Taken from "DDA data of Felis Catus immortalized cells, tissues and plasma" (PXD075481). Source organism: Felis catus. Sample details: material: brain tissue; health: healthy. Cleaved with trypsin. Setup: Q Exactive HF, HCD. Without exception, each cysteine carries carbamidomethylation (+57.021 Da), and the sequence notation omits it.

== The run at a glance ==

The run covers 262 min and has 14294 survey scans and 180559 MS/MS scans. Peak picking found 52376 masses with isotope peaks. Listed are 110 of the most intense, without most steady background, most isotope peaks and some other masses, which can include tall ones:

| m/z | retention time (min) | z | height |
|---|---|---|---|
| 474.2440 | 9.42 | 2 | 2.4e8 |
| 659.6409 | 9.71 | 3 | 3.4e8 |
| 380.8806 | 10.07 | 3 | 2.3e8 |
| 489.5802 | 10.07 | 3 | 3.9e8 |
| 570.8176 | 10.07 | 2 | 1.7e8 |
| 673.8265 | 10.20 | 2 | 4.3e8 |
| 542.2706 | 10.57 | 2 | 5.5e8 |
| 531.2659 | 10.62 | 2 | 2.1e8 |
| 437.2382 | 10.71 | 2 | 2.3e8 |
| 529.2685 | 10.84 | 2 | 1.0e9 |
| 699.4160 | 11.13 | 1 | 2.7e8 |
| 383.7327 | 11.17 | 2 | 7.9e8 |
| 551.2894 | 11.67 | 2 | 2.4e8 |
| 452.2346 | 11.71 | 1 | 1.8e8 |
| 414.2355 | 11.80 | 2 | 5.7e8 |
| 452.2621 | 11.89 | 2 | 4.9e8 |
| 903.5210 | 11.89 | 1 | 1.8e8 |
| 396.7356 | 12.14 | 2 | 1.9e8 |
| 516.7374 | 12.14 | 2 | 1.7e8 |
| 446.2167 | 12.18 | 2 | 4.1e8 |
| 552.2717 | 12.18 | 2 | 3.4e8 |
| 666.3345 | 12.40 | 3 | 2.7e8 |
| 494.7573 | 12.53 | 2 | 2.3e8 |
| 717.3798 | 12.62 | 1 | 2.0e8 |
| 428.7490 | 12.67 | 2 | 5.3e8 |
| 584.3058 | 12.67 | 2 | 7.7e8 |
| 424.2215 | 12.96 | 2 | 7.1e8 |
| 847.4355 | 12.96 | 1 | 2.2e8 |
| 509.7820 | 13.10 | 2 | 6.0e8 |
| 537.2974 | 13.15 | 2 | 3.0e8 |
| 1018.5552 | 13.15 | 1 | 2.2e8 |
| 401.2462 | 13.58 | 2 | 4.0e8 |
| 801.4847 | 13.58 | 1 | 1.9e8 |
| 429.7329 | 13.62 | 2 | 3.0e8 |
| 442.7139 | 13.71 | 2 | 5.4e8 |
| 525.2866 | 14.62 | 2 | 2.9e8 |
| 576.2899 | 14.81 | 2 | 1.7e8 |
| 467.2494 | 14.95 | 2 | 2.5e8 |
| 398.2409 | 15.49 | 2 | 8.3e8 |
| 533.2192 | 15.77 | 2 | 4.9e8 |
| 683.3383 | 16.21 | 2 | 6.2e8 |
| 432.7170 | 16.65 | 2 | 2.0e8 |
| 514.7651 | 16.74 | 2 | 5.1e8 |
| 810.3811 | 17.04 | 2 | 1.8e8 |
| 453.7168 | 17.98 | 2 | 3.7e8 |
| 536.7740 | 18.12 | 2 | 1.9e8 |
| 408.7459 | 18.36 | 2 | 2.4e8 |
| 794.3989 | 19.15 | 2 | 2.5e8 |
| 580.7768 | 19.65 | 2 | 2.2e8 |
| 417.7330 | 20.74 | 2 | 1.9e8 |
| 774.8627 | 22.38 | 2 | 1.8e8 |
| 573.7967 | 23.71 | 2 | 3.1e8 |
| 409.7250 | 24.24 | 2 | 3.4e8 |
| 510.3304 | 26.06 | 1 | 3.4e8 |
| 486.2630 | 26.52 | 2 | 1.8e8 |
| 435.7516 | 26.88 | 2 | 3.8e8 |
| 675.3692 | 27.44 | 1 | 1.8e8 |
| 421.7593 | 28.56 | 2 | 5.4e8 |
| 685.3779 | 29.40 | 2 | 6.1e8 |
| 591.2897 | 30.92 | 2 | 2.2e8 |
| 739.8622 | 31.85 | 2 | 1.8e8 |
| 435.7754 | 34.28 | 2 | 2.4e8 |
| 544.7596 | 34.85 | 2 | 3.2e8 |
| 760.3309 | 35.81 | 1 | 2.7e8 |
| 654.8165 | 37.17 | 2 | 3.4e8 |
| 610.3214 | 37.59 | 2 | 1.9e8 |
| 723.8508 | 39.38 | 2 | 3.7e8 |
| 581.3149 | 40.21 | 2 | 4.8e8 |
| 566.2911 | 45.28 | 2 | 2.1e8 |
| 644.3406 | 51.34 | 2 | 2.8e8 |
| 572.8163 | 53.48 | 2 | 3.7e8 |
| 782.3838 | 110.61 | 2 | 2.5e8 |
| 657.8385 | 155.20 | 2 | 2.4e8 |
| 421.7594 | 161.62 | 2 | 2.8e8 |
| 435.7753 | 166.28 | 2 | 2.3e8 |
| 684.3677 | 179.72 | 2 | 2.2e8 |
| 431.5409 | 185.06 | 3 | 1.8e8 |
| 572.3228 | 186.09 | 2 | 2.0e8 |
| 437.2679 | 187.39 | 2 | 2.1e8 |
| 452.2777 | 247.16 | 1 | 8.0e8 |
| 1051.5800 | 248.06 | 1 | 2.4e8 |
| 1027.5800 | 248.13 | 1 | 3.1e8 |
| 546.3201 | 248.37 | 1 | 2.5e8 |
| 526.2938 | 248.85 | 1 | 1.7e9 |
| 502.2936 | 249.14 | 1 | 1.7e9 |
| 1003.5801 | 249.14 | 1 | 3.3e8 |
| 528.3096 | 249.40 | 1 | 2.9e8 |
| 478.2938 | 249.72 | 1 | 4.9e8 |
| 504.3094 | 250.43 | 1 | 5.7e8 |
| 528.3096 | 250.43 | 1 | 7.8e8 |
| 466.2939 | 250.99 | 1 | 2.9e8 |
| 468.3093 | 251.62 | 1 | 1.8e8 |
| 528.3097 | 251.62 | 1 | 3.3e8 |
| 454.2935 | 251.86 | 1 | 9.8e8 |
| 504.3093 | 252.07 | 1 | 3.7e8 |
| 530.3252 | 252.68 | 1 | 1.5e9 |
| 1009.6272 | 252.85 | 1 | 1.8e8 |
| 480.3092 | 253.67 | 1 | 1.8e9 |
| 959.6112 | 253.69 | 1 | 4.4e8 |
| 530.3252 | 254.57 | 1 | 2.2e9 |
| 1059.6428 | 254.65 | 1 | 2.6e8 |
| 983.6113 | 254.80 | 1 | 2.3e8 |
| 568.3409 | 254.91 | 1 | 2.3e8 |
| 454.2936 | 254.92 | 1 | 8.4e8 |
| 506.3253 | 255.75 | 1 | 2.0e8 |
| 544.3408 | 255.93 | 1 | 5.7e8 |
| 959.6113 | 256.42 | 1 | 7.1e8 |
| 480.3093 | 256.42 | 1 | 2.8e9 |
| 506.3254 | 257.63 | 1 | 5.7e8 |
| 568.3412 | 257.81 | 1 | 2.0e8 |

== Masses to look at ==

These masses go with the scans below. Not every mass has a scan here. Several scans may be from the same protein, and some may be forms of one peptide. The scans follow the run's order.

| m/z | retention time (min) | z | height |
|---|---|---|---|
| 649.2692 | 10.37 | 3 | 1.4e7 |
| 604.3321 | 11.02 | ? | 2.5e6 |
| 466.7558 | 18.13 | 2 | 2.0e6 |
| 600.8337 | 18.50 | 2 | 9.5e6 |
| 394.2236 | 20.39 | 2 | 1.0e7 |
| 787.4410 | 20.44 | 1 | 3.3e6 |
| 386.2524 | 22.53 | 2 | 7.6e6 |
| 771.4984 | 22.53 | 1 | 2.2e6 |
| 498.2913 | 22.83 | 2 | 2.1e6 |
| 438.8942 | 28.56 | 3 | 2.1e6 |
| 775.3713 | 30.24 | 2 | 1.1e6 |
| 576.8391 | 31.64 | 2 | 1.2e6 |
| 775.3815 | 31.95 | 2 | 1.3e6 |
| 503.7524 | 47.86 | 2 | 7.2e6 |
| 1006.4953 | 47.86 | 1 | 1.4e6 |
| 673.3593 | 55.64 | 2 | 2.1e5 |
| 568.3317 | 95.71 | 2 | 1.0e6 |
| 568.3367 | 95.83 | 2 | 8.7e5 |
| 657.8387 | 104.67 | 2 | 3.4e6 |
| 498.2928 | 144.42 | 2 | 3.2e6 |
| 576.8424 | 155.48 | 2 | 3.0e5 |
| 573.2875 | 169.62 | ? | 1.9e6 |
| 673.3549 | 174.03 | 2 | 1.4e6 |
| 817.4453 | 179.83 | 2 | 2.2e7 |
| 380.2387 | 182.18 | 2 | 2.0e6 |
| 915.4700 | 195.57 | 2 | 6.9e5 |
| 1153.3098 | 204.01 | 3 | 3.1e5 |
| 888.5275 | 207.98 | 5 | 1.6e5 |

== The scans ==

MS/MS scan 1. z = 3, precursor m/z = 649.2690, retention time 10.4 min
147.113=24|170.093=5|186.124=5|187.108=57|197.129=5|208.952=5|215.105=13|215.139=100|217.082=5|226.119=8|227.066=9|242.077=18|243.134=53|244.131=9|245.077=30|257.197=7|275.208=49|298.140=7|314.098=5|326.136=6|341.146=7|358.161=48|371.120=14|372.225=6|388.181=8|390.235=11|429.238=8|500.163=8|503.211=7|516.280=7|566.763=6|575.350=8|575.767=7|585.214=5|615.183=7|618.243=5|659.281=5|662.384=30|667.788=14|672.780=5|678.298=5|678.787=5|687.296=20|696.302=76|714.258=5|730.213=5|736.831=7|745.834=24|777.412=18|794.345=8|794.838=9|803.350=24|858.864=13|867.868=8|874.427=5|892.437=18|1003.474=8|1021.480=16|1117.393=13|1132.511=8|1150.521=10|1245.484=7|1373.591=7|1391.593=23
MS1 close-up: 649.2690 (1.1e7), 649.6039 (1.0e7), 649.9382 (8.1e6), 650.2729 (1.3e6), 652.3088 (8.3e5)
Peak assignments: no assignments
Match: unidentified

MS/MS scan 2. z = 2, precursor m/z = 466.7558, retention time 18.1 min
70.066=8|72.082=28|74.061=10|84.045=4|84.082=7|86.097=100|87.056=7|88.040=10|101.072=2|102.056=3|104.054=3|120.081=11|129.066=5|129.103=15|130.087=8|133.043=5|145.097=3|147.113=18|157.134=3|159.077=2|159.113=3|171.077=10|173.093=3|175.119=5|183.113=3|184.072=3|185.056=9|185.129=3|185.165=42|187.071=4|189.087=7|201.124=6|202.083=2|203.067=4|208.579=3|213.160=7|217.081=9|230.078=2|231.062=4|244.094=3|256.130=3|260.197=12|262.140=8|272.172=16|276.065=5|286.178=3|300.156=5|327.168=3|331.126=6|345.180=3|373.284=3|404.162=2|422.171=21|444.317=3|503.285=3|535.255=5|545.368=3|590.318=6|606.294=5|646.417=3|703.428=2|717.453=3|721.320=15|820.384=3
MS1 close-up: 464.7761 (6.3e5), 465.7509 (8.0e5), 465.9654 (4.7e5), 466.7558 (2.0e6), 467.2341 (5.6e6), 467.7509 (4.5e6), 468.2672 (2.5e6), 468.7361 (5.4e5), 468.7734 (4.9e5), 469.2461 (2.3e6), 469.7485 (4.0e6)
Peak assignments:
147.11 y1
260.20 y2
373.28 y3
444.32 y4
545.37 y5
646.42 y6
703.43 y7
230.08 b2
129.10 y1-18
130.09 y1-17
87.06 a1
202.08 a2
286.18 internal TAL
74.06 immonium T
84.08 immonium K-17
86.10 immonium L/I
88.04 immonium D
Match: NDGTTALLK [near certain]

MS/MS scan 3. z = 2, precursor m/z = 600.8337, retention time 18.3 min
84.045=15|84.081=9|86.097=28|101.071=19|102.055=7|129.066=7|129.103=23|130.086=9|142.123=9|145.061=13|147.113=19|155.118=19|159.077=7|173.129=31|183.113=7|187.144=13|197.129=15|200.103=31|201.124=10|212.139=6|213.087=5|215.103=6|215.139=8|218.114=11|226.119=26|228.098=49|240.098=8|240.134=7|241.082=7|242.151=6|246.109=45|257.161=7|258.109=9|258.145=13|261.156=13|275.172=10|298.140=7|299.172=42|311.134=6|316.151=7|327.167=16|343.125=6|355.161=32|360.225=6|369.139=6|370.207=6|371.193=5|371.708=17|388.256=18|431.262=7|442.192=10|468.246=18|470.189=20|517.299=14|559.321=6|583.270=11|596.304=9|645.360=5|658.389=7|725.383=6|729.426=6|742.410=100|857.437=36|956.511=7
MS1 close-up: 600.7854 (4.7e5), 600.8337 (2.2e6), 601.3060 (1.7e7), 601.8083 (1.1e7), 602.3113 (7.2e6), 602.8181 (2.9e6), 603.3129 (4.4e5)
Peak assignments:
147.11 y1
261.16 y2
360.23 y3
431.26 y4
559.32 y5
658.39 y6
729.43 y7
215.14 b2
129.10 y1-18
130.09 y1-17
197.13 b2-18
187.14 a2
84.05 immonium E-18
84.08 immonium K-17
86.10 immonium L/I
101.07 immonium Q
102.06 immonium E
Match: LTEQAVQAVNK [very likely]

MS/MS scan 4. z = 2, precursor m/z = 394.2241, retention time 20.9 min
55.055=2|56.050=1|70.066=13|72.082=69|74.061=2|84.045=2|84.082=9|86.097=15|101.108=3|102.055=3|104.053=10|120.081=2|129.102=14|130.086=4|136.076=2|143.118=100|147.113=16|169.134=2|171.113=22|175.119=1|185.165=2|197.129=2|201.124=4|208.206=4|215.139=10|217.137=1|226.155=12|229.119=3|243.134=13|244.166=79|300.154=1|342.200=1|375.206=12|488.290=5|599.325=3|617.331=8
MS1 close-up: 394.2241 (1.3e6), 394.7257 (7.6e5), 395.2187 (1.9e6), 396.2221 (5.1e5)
Peak assignments:
147.11 y1
244.17 y2
375.21 y3
488.29 y4
617.33 y5
171.11 b2
300.15 b3
129.10 y1-18
130.09 y1-17
226.16 y2-18
599.33 y5-18
143.12 a2
201.12 internal VE-28
215.14 internal EI-28
229.12 internal VE
243.13 internal EI
342.20 internal VEI
70.07 immonium P
72.08 immonium V
84.05 immonium E-18
84.08 immonium K-17
86.10 immonium L/I
101.11 immonium K
102.06 immonium E
104.05 immonium M
Match: AVEIMPK [near certain]

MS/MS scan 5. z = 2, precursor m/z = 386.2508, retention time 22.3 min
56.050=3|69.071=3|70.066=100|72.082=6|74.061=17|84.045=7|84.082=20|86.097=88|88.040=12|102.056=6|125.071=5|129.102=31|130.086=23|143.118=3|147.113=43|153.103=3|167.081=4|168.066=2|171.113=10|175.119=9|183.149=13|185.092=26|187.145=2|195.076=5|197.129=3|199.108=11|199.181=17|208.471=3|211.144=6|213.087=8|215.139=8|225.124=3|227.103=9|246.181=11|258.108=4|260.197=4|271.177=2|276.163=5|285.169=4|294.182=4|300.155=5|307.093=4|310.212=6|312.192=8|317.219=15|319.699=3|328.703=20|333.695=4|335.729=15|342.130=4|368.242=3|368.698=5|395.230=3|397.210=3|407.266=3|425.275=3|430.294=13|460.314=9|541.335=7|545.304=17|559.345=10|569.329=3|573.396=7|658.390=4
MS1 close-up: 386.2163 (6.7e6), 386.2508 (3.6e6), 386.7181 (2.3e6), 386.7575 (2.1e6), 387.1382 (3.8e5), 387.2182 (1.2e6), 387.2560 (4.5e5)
Peak assignments:
147.11 y1
246.18 y2
460.31 y4
573.40 y5
335.73 y6(2+)
199.11 b2
312.19 b3
129.10 y1-18
130.09 y1-17
294.18 b3-18
395.23 b4-18
74.06 a1
171.11 a2
183.15 internal PI-28
187.15 internal IT-28
197.13 internal IT-18
211.14 internal PI
215.14 internal IT
425.28 internal PITI
70.07 immonium P
72.08 immonium V
84.08 immonium K-17
86.10 immonium L/I
Match: TPITIVK [near certain]

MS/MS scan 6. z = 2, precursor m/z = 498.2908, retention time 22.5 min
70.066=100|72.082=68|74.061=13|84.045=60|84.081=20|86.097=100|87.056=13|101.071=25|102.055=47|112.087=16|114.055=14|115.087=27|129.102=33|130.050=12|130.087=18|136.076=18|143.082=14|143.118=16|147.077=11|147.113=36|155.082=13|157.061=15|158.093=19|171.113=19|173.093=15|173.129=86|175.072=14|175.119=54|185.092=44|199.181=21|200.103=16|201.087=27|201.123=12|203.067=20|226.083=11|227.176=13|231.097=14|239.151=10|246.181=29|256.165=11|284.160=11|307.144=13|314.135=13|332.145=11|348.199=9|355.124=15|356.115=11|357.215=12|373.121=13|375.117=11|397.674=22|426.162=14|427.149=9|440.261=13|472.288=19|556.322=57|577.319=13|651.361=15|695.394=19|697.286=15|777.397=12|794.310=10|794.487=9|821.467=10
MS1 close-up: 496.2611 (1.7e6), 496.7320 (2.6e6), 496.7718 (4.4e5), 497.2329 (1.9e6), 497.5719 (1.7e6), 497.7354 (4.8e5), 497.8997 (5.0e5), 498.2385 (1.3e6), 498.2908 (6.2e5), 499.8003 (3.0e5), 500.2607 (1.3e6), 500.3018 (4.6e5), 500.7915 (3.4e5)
Peak assignments:
175.12 y1
556.32 y5
114.06 b1
185.09 b2
284.16 b3
440.26 b4
651.36 b6
821.47 b8
158.09 y1-17
695.39 y6-17
348.20 y6-17(2+)
256.17 a3
70.07 immonium P
72.08 immonium V
86.10 immonium L/I
87.06 immonium N
112.09 immonium R-17
Match: (+42.01)-AAVRPNLGR [near certain]

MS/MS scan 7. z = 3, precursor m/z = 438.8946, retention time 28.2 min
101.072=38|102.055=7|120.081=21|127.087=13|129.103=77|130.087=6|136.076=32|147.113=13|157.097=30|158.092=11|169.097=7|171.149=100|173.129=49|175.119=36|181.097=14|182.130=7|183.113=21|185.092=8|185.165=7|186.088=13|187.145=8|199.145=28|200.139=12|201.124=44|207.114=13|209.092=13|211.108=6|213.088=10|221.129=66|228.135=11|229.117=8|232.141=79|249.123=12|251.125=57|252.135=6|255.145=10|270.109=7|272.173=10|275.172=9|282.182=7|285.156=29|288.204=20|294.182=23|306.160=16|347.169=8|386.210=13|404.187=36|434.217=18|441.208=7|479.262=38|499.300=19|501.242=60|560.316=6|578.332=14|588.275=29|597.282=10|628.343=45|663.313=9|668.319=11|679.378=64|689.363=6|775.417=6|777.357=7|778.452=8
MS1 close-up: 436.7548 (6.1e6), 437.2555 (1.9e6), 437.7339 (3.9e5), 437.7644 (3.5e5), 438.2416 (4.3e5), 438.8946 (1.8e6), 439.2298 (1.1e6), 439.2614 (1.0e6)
Peak assignments:
175.12 y1
232.14 y2
347.17 y3
404.19 y4
501.24 y5
251.13 y5(2+)
588.28 y6
157.10 b2
285.16 b3
158.09 y1-17
129.10 a2
270.11 internal PGD
101.07 immonium Q
102.06 immonium E
Match: GVQVETISPGDGR [near certain]

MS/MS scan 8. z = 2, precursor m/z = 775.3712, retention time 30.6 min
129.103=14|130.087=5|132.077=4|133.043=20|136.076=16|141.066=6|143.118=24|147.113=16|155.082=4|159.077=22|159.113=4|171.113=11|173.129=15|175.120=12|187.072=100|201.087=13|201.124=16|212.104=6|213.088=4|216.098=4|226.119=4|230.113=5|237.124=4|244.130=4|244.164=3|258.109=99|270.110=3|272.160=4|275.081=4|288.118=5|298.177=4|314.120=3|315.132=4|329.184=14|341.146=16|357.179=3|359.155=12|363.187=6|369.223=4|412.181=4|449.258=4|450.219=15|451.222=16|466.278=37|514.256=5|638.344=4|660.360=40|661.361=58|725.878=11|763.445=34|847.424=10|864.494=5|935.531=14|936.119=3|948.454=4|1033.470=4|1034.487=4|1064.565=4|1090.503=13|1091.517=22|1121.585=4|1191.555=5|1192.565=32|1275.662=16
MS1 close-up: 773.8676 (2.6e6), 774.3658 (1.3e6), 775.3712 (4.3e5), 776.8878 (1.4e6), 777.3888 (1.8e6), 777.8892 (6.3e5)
Peak assignments:
175.12 y1
369.22 y3
466.28 y4
763.45 y7
864.49 y8
935.53 y9
1064.57 y10
1121.59 y11
1275.66 y13
638.34 y13(2+)
275.08 b3
449.26 y4-17
133.04 immonium C(cam)
Match: GGCPGGEATPSLPPPR [near certain]

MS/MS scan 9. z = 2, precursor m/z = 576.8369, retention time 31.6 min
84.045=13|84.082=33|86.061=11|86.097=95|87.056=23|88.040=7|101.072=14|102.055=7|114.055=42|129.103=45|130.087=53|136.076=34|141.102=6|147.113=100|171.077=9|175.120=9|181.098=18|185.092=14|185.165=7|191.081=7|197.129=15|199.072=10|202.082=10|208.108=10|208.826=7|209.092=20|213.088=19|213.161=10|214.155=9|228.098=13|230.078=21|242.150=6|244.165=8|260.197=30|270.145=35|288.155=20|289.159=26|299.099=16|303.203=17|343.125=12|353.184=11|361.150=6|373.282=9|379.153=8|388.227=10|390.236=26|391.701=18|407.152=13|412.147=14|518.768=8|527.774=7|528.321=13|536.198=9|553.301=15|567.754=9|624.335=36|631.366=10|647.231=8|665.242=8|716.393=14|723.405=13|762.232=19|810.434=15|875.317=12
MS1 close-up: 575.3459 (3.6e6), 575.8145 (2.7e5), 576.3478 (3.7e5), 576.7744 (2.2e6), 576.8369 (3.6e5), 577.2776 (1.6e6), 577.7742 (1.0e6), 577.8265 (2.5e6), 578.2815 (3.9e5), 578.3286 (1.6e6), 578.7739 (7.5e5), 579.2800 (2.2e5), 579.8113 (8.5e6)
Peak assignments:
147.11 y1
303.20 y3
528.32 y5
242.15 b2
129.10 y1-18
130.09 y1-17
353.18 b3-17
101.07 a1
214.16 a2
84.05 immonium Q-17
84.08 immonium K-17
86.10 immonium L/I
Match: QLQALAPQGVK [very likely]

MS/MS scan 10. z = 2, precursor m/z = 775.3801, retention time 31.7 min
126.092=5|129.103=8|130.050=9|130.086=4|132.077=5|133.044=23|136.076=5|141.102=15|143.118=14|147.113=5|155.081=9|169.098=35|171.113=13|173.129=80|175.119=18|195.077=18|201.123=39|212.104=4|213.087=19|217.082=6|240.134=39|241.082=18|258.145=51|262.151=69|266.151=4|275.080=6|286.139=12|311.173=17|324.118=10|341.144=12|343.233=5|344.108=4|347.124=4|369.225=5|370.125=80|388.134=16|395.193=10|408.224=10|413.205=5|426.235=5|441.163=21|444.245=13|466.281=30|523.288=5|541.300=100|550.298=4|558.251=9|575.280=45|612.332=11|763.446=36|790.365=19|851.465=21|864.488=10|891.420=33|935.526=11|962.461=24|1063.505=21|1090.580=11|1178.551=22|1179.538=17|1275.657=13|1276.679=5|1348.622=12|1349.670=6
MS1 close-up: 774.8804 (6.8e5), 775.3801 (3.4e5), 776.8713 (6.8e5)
Same precursor as scan 8. The peaks in common include scan 8's b3, y1, y3, y4, y7, y8, y9 and y13.
Peak assignments:
175.12 y1
369.23 y3
466.28 y4
763.45 y7
864.49 y8
935.53 y9
1275.66 y13
275.08 b3
133.04 immonium C(cam)
Match: GGCPGGEATPSLPPPR [very likely]
Another precursor seems to contribute: SIGLDTATSQPTDSR (2+), giving b2 201.12, b3 258.15, y2 262.15, y5 575.28, y7 790.37, y8 891.42, y10 1063.51

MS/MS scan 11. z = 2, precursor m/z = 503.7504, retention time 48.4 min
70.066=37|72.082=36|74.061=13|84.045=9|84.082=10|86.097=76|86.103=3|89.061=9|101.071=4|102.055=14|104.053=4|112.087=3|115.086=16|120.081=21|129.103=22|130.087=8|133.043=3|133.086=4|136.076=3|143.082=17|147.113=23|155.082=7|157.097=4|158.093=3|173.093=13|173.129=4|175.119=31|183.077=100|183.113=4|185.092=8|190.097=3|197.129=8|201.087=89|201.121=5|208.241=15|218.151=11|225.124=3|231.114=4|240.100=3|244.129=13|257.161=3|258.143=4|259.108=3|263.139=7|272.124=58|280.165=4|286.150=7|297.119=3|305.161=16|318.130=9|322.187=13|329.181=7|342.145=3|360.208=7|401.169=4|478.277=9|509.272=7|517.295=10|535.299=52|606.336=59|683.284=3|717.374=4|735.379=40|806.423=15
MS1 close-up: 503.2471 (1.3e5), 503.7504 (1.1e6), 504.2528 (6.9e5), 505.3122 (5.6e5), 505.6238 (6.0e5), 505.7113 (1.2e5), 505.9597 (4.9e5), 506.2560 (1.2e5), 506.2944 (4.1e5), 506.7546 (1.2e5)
Peak assignments:
175.12 y1
322.19 y2
478.28 y4
535.30 y5
606.34 y6
735.38 y7
806.42 y8
201.09 b2
272.12 b3
401.17 b4
158.09 y1-17
305.16 y2-17
717.37 y7-18
183.08 b2-18
102.06 a1
173.09 a2
244.13 a3
115.09 internal AA-28
129.10 internal GV-28
143.08 internal AA
157.10 internal GV
72.08 immonium V
84.05 immonium E-18
112.09 immonium R-17
120.08 immonium F
Match: (+42.01)-SAAEAGGVFR [near certain]

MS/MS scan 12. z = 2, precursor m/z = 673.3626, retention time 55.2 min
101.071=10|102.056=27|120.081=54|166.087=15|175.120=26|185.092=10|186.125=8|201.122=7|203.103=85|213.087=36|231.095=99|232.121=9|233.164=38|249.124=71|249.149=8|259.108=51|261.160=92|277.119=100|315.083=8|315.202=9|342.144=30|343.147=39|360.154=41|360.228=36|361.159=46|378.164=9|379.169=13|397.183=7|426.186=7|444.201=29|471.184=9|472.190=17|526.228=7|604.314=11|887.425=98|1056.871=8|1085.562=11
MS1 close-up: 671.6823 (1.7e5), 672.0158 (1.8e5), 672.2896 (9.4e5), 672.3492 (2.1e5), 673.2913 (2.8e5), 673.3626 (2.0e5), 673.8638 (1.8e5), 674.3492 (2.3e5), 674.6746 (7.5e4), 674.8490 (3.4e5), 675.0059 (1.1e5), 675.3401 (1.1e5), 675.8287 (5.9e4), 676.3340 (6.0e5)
Peak assignments:
175.12 y1
887.43 y8
1085.56 y10
261.16 b2
360.23 b3
233.16 a2
101.07 immonium Q
102.06 immonium E
120.08 immonium F
Match: LFVVPADEAQTR [very likely]

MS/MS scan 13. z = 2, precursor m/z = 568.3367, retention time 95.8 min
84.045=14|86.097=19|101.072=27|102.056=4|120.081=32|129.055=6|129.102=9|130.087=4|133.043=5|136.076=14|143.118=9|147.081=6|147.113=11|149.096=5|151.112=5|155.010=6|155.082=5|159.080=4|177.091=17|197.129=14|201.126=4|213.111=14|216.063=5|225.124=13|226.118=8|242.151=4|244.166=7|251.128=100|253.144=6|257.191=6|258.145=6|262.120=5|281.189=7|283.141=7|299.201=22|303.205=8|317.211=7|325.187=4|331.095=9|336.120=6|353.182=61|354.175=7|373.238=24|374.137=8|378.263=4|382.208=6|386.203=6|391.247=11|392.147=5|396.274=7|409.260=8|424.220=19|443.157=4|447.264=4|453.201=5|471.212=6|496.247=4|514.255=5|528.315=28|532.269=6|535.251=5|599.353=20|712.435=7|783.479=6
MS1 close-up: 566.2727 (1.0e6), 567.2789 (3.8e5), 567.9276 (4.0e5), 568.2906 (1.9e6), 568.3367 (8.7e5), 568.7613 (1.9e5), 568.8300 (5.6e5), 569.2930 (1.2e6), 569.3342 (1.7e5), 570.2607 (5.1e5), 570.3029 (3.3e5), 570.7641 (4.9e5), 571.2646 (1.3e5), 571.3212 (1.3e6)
Against scan 9, the neutral mass is about 17.00 Da lighter. Shared peaks include that scan's y1, y3 and y5.
Peak assignments:
147.11 y1
303.21 y3
528.32 y5
599.35 y6
712.44 y7
783.48 y8
225.12 b2
353.18 b3
424.22 b4
129.10 y1-18
130.09 y1-17
84.05 a1
197.13 a2
325.19 a3
283.14 internal PQG
382.21 internal PQGV
86.10 immonium L/I
101.07 immonium Q
Match: (-17.03)-QLQALAPQGVK [very likely]

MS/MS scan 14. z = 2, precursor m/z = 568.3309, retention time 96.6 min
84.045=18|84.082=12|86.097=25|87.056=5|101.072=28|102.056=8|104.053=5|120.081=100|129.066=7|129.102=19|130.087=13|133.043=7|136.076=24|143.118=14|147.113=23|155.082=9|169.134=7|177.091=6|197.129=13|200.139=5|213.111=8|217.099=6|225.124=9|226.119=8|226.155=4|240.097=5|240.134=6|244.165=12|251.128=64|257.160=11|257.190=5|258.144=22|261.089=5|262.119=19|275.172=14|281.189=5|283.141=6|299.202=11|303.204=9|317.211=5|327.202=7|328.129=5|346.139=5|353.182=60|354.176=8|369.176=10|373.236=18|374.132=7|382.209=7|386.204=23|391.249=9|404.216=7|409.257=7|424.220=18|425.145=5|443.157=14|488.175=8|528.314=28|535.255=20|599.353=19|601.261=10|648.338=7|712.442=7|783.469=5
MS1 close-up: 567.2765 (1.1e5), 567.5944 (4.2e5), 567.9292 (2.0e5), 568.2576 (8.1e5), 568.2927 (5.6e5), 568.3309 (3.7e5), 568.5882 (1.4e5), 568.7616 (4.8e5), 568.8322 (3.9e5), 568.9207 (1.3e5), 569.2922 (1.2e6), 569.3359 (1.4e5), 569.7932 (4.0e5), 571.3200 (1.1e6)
Same precursor as scan 13. Recurring here: that scan's b3, b4, y1, y3, y5, y6, y7 and y8.
Peak assignments:
147.11 y1
303.20 y3
528.31 y5
599.35 y6
712.44 y7
783.47 y8
225.12 b2
353.18 b3
424.22 b4
129.10 y1-18
130.09 y1-17
84.05 a1
197.13 a2
283.14 internal PQG
354.18 internal APQG
382.21 internal PQGV
84.08 immonium K-17
86.10 immonium L/I
101.07 immonium Q
Match: (-17.03)-QLQALAPQGVK [near certain]

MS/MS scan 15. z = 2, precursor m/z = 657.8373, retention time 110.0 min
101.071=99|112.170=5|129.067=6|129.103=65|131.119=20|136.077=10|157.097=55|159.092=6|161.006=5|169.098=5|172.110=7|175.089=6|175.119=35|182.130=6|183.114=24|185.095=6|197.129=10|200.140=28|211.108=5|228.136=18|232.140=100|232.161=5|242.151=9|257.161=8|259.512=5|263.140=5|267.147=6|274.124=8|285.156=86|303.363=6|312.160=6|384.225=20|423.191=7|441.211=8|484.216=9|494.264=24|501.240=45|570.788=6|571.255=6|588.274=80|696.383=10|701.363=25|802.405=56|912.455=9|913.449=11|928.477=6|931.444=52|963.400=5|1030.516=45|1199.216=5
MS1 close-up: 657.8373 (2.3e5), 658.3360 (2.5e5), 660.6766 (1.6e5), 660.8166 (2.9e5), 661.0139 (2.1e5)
The same neutral mass as scan 7, at another charge, but 82 min later. The peaks in common include that scan's b2, b3, y1, y2, y5 and y6.
Peak assignments:
175.12 y1
232.14 y2
501.24 y5
588.27 y6
701.36 y7
802.41 y8
931.44 y9
1030.52 y10
157.10 b2
285.16 b3
384.23 b4
484.22 y5-17
570.79 y11-18(2+)
267.15 b3-18
129.10 a2
257.16 a3
200.14 internal VQ-28
228.14 internal VQ
101.07 immonium Q
Match: GVQVETISPGDGR [near certain]

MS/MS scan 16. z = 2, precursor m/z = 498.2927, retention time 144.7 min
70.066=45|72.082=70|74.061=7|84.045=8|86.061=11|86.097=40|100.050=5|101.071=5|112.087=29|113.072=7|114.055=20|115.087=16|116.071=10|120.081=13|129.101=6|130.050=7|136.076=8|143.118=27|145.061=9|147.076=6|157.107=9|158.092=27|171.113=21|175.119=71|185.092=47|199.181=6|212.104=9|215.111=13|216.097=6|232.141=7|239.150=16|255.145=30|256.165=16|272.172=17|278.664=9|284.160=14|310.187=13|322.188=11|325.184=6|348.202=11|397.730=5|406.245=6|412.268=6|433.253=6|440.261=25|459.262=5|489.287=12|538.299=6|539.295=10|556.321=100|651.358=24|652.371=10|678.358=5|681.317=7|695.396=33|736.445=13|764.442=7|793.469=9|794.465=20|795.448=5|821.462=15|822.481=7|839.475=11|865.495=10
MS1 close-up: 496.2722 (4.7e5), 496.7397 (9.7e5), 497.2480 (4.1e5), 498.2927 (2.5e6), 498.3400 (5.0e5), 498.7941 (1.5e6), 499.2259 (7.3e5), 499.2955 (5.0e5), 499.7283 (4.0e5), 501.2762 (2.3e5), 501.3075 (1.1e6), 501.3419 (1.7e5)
The same precursor as scan 6, but 122 min later. The peaks in common include scan 6's b1, b2, b3, b4, b6, b8, y1 and y5.
Peak assignments:
175.12 y1
232.14 y2
556.32 y5
278.66 y5(2+)
406.25 y7(2+)
114.06 b1
185.09 b2
284.16 b3
440.26 b4
651.36 b6
764.44 b7
821.46 b8
157.11 y1-18
158.09 y1-17
215.11 y2-17
539.30 y5-17
695.40 y6-17
348.20 y6-17(2+)
794.47 y7-17
865.50 y8-17
433.25 y8-17(2+)
86.06 a1
256.17 a3
412.27 a4
736.45 a7
793.47 a8
489.29 parent-18(2+)
143.12 internal AV-28
171.11 internal AV
212.10 internal PN
70.07 immonium P
72.08 immonium V
86.10 immonium L/I
112.09 immonium R-17
Match: (+42.01)-AAVRPNLGR [near certain]

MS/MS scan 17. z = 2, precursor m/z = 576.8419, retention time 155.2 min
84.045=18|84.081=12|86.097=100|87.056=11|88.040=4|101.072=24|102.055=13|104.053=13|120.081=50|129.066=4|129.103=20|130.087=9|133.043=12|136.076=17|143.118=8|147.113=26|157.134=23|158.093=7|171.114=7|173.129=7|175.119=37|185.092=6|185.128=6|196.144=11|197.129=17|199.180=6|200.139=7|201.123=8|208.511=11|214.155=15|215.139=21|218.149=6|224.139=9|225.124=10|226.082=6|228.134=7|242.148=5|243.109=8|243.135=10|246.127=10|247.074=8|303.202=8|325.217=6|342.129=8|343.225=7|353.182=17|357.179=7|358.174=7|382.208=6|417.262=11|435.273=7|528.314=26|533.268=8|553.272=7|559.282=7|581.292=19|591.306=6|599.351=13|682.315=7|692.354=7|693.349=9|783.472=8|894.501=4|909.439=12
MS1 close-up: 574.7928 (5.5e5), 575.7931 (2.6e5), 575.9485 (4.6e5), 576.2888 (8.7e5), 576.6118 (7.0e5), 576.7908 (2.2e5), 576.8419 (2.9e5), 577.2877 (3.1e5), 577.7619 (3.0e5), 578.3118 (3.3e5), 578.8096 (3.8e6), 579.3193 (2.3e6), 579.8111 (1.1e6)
Same precursor as scan 9, but 124 min later. Shared peaks include that scan's b2, y1, y3 and y5.
Peak assignments:
147.11 y1
303.20 y3
528.31 y5
599.35 y6
783.47 y8
242.15 b2
129.10 y1-18
130.09 y1-17
894.50 y9-17
224.14 b2-18
225.12 b2-17
353.18 b3-17
101.07 a1
214.16 a2
382.21 internal PQGV
84.05 immonium Q-17
84.08 immonium K-17
86.10 immonium L/I
Match: QLQALAPQGVK [near certain]
Another precursor seems to contribute: LENLEQYSR (2+), giving y1 175.12, b2 243.14, b3 357.18, y4 553.27, y5 682.32, y7 909.44

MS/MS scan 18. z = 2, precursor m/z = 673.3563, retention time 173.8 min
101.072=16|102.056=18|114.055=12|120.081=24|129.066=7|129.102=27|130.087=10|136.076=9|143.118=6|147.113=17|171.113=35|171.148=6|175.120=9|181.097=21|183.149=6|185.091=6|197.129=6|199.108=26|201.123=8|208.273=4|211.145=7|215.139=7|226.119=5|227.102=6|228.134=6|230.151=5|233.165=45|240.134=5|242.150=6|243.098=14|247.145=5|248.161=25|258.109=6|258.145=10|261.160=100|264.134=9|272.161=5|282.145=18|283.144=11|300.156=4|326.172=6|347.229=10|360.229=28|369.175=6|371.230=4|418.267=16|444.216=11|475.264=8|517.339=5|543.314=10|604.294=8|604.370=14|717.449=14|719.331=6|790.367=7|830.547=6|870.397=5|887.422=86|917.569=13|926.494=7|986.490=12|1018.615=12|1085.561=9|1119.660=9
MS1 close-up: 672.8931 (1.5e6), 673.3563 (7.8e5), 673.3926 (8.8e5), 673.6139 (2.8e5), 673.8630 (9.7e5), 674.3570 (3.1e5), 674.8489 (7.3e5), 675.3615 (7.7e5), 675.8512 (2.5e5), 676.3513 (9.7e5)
Same precursor as scan 12, but 119 min later. Shared peaks include scan 12's b2, b3, y1, y8 and y10.
Peak assignments:
175.12 y1
475.26 y4
719.33 y6
790.37 y7
887.42 y8
444.22 y8(2+)
986.49 y9
1085.56 y10
261.16 b2
360.23 b3
870.40 y8-17
233.17 a2
197.13 internal VP
247.15 internal FV
101.07 immonium Q
102.06 immonium E
120.08 immonium F
Match: LFVVPADEAQTR [near certain]
Another precursor seems to contribute: GAPTTSLISVAVTK (2+), giving b2 129.07, y1 147.11, b3 226.12, y2 248.16, y3 347.23, y4 418.27, y6 604.37, y7 717.45, y9 917.57, y10 1018.62, y11 1119.66

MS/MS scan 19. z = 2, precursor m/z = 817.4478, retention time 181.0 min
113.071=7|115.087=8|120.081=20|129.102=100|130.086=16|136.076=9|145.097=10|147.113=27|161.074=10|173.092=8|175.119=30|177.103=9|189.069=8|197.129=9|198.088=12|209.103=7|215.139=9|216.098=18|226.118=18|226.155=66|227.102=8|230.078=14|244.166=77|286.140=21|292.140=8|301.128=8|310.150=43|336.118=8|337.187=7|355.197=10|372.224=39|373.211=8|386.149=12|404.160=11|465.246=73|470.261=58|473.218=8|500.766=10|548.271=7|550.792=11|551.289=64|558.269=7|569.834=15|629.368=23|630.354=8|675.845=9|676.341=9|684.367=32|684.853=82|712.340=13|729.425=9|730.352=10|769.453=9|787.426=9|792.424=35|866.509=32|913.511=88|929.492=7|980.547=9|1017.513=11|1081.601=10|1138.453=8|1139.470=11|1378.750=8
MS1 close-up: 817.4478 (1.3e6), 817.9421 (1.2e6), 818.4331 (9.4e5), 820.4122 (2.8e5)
Peak assignments: no assignments
Match: unidentified

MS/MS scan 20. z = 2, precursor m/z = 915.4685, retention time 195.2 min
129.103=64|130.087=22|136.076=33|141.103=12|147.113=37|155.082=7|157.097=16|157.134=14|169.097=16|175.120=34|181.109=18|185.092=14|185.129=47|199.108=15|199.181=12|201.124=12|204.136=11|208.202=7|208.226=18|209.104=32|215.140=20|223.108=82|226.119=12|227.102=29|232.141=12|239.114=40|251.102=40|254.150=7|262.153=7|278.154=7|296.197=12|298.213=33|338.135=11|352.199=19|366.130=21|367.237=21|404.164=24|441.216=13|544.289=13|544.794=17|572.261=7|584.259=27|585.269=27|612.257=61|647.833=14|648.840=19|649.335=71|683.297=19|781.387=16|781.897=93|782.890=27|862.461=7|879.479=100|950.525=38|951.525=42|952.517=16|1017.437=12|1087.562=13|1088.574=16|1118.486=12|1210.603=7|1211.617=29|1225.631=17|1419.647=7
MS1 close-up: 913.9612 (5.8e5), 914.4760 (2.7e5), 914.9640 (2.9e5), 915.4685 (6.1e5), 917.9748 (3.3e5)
Peak assignments:
147.11 y1
278.15 y2
441.22 y3
572.26 y4
1017.44 y9
1118.49 y10
1419.65 y13
185.13 b2
298.21 b3
129.10 y1-18
130.09 y1-17
157.13 a2
136.08 immonium Y
Match: LALLSLTTGSTAEMYMK [near certain]

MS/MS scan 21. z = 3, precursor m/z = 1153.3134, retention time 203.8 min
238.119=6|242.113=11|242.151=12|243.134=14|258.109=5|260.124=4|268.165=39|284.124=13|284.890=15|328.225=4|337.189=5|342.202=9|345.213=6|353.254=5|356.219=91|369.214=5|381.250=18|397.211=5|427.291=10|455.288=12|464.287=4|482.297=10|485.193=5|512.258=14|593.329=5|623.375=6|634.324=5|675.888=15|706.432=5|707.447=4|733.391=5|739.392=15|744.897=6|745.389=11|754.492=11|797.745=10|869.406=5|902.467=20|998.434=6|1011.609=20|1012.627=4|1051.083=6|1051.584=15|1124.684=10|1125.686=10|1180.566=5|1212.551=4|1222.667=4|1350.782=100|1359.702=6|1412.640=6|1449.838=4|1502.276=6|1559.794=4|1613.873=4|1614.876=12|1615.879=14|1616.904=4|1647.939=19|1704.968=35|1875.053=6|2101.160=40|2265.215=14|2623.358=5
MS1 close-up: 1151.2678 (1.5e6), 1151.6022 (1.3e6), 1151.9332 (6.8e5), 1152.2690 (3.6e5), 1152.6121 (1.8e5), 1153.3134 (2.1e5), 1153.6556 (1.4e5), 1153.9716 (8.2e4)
Peak assignments:
754.49 y7
1011.61 y10
1124.68 y11
1350.78 y13
675.89 y13(2+)
1449.84 y14
1647.94 y16
1704.97 y17
1875.05 y19
2101.16 y21
1051.08 y21(2+)
1615.88 y31(2+)
356.22 b3
455.29 b4
623.38 b6
1359.70 y26-17(2+)
328.23 a3
427.29 a4
242.15 internal LGA
243.13 internal LE
258.11 internal EQ
268.17 internal VPA
284.12 internal PEG
342.20 internal LEV
369.21 internal LGPT
381.25 internal PAVL
482.30 internal PAVLT
1051.58 y21(2+) M+1
1125.69 y11 M+1
Match: LLEVPAVLTEQYPEGLGPTVPELGAEGLRPLAK selected as M+1 [very likely]

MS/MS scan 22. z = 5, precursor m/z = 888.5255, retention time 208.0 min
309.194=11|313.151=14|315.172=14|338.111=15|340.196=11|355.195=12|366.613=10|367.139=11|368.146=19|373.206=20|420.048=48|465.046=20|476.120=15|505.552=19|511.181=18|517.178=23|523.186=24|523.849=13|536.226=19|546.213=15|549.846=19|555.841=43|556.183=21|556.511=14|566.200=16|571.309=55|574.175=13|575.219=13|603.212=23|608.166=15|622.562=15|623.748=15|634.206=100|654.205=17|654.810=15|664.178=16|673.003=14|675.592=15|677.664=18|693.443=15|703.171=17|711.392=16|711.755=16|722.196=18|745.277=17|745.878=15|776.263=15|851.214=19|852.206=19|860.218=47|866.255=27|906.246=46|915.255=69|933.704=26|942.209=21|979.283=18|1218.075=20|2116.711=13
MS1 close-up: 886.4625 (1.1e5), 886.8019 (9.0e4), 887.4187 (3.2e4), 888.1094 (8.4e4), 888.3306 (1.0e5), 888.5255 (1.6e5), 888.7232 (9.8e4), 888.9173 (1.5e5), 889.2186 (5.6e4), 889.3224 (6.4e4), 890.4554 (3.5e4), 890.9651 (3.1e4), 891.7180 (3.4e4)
Peak assignments: no assignments
Match: unknown

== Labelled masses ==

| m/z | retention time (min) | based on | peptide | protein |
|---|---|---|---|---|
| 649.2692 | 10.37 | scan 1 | not assigned | - |
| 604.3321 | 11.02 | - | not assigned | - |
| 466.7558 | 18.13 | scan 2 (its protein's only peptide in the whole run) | NDGTTALLK | ANKRD29 (rests on one peptide) |
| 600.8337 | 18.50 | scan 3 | LTEQAVQAVNK | CPPED1 |
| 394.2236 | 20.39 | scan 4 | AVEIMPK | GSN |
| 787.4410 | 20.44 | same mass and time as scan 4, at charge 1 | AVEIMPK | GSN |
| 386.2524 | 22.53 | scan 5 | TPITIVK | GSN |
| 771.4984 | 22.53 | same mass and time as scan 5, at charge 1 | TPITIVK | GSN |
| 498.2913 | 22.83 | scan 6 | (+42.01)-AAVRPNLGR | Isochorismatase domain containing 2 (A0ABI7ZZQ1) |
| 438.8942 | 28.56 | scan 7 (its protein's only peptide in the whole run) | GVQVETISPGDGR | FKBP prolyl isomerase 1A (A0ABI8AG05) (rests on one peptide) |
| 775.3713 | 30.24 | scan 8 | GGCPGGEATPSLPPPR | BTF3 |
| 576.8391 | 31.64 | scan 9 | QLQALAPQGVK | PLD3 |
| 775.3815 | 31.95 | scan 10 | GGCPGGEATPSLPPPR | BTF3 |
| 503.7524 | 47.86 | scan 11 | (+42.01)-SAAEAGGVFR | CPPED1 |
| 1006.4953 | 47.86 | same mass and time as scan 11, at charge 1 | (+42.01)-SAAEAGGVFR | CPPED1 |
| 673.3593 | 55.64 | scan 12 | LFVVPADEAQTR | PLD3 |
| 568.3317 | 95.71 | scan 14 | (-17.03)-QLQALAPQGVK | PLD3 |
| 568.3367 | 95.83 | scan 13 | (-17.03)-QLQALAPQGVK | PLD3 |
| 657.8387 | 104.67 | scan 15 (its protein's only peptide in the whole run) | GVQVETISPGDGR | FKBP prolyl isomerase 1A (A0ABI8AG05) (rests on one peptide) |
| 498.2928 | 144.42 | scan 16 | (+42.01)-AAVRPNLGR | Isochorismatase domain containing 2 (A0ABI7ZZQ1) |
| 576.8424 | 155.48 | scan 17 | QLQALAPQGVK | PLD3 |
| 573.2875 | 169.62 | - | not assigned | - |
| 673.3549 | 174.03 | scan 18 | LFVVPADEAQTR | PLD3 |
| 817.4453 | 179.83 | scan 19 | not assigned | - |
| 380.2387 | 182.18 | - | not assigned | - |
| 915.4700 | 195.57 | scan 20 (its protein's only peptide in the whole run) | LALLSLTTGSTAEMYMK | NQO2 (rests on one peptide) |
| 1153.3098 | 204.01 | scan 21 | LLEVPAVLTEQYPEGLGPTVPELGAEGLRPLAK selected as M+1 | Isochorismatase domain containing 2 (A0ABI7ZZQ1) |
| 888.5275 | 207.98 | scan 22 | not assigned | - |

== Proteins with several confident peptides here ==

- Scans 3 and 11: 2 peptides of Serine/threonine-protein phosphatase CPPED1 (CPPED1, A0ABI7WIN5). These scans cover residues 2-11 and 67-77 of its 313 residues.
- Scans 4 and 5: 2 peptides of Gelsolin (GSN, A0ABI7X3H6). These scans cover residues 587-593 and 751-757 of its 791 residues.
- Scans 6, 16 and 21: 2 peptides of Isochorismatase domain containing 2 (A0ABI7ZZQ1). These scans cover residues 2-10 and 49-81 of its 441 residues.
- Scans 9, 12, 13, 14, 17 and 18: 2 peptides of 5'-3' exonuclease PLD3 (PLD3, A0ABI8AN87). These scans cover residues 387-397 and 634-645 of its 727 residues.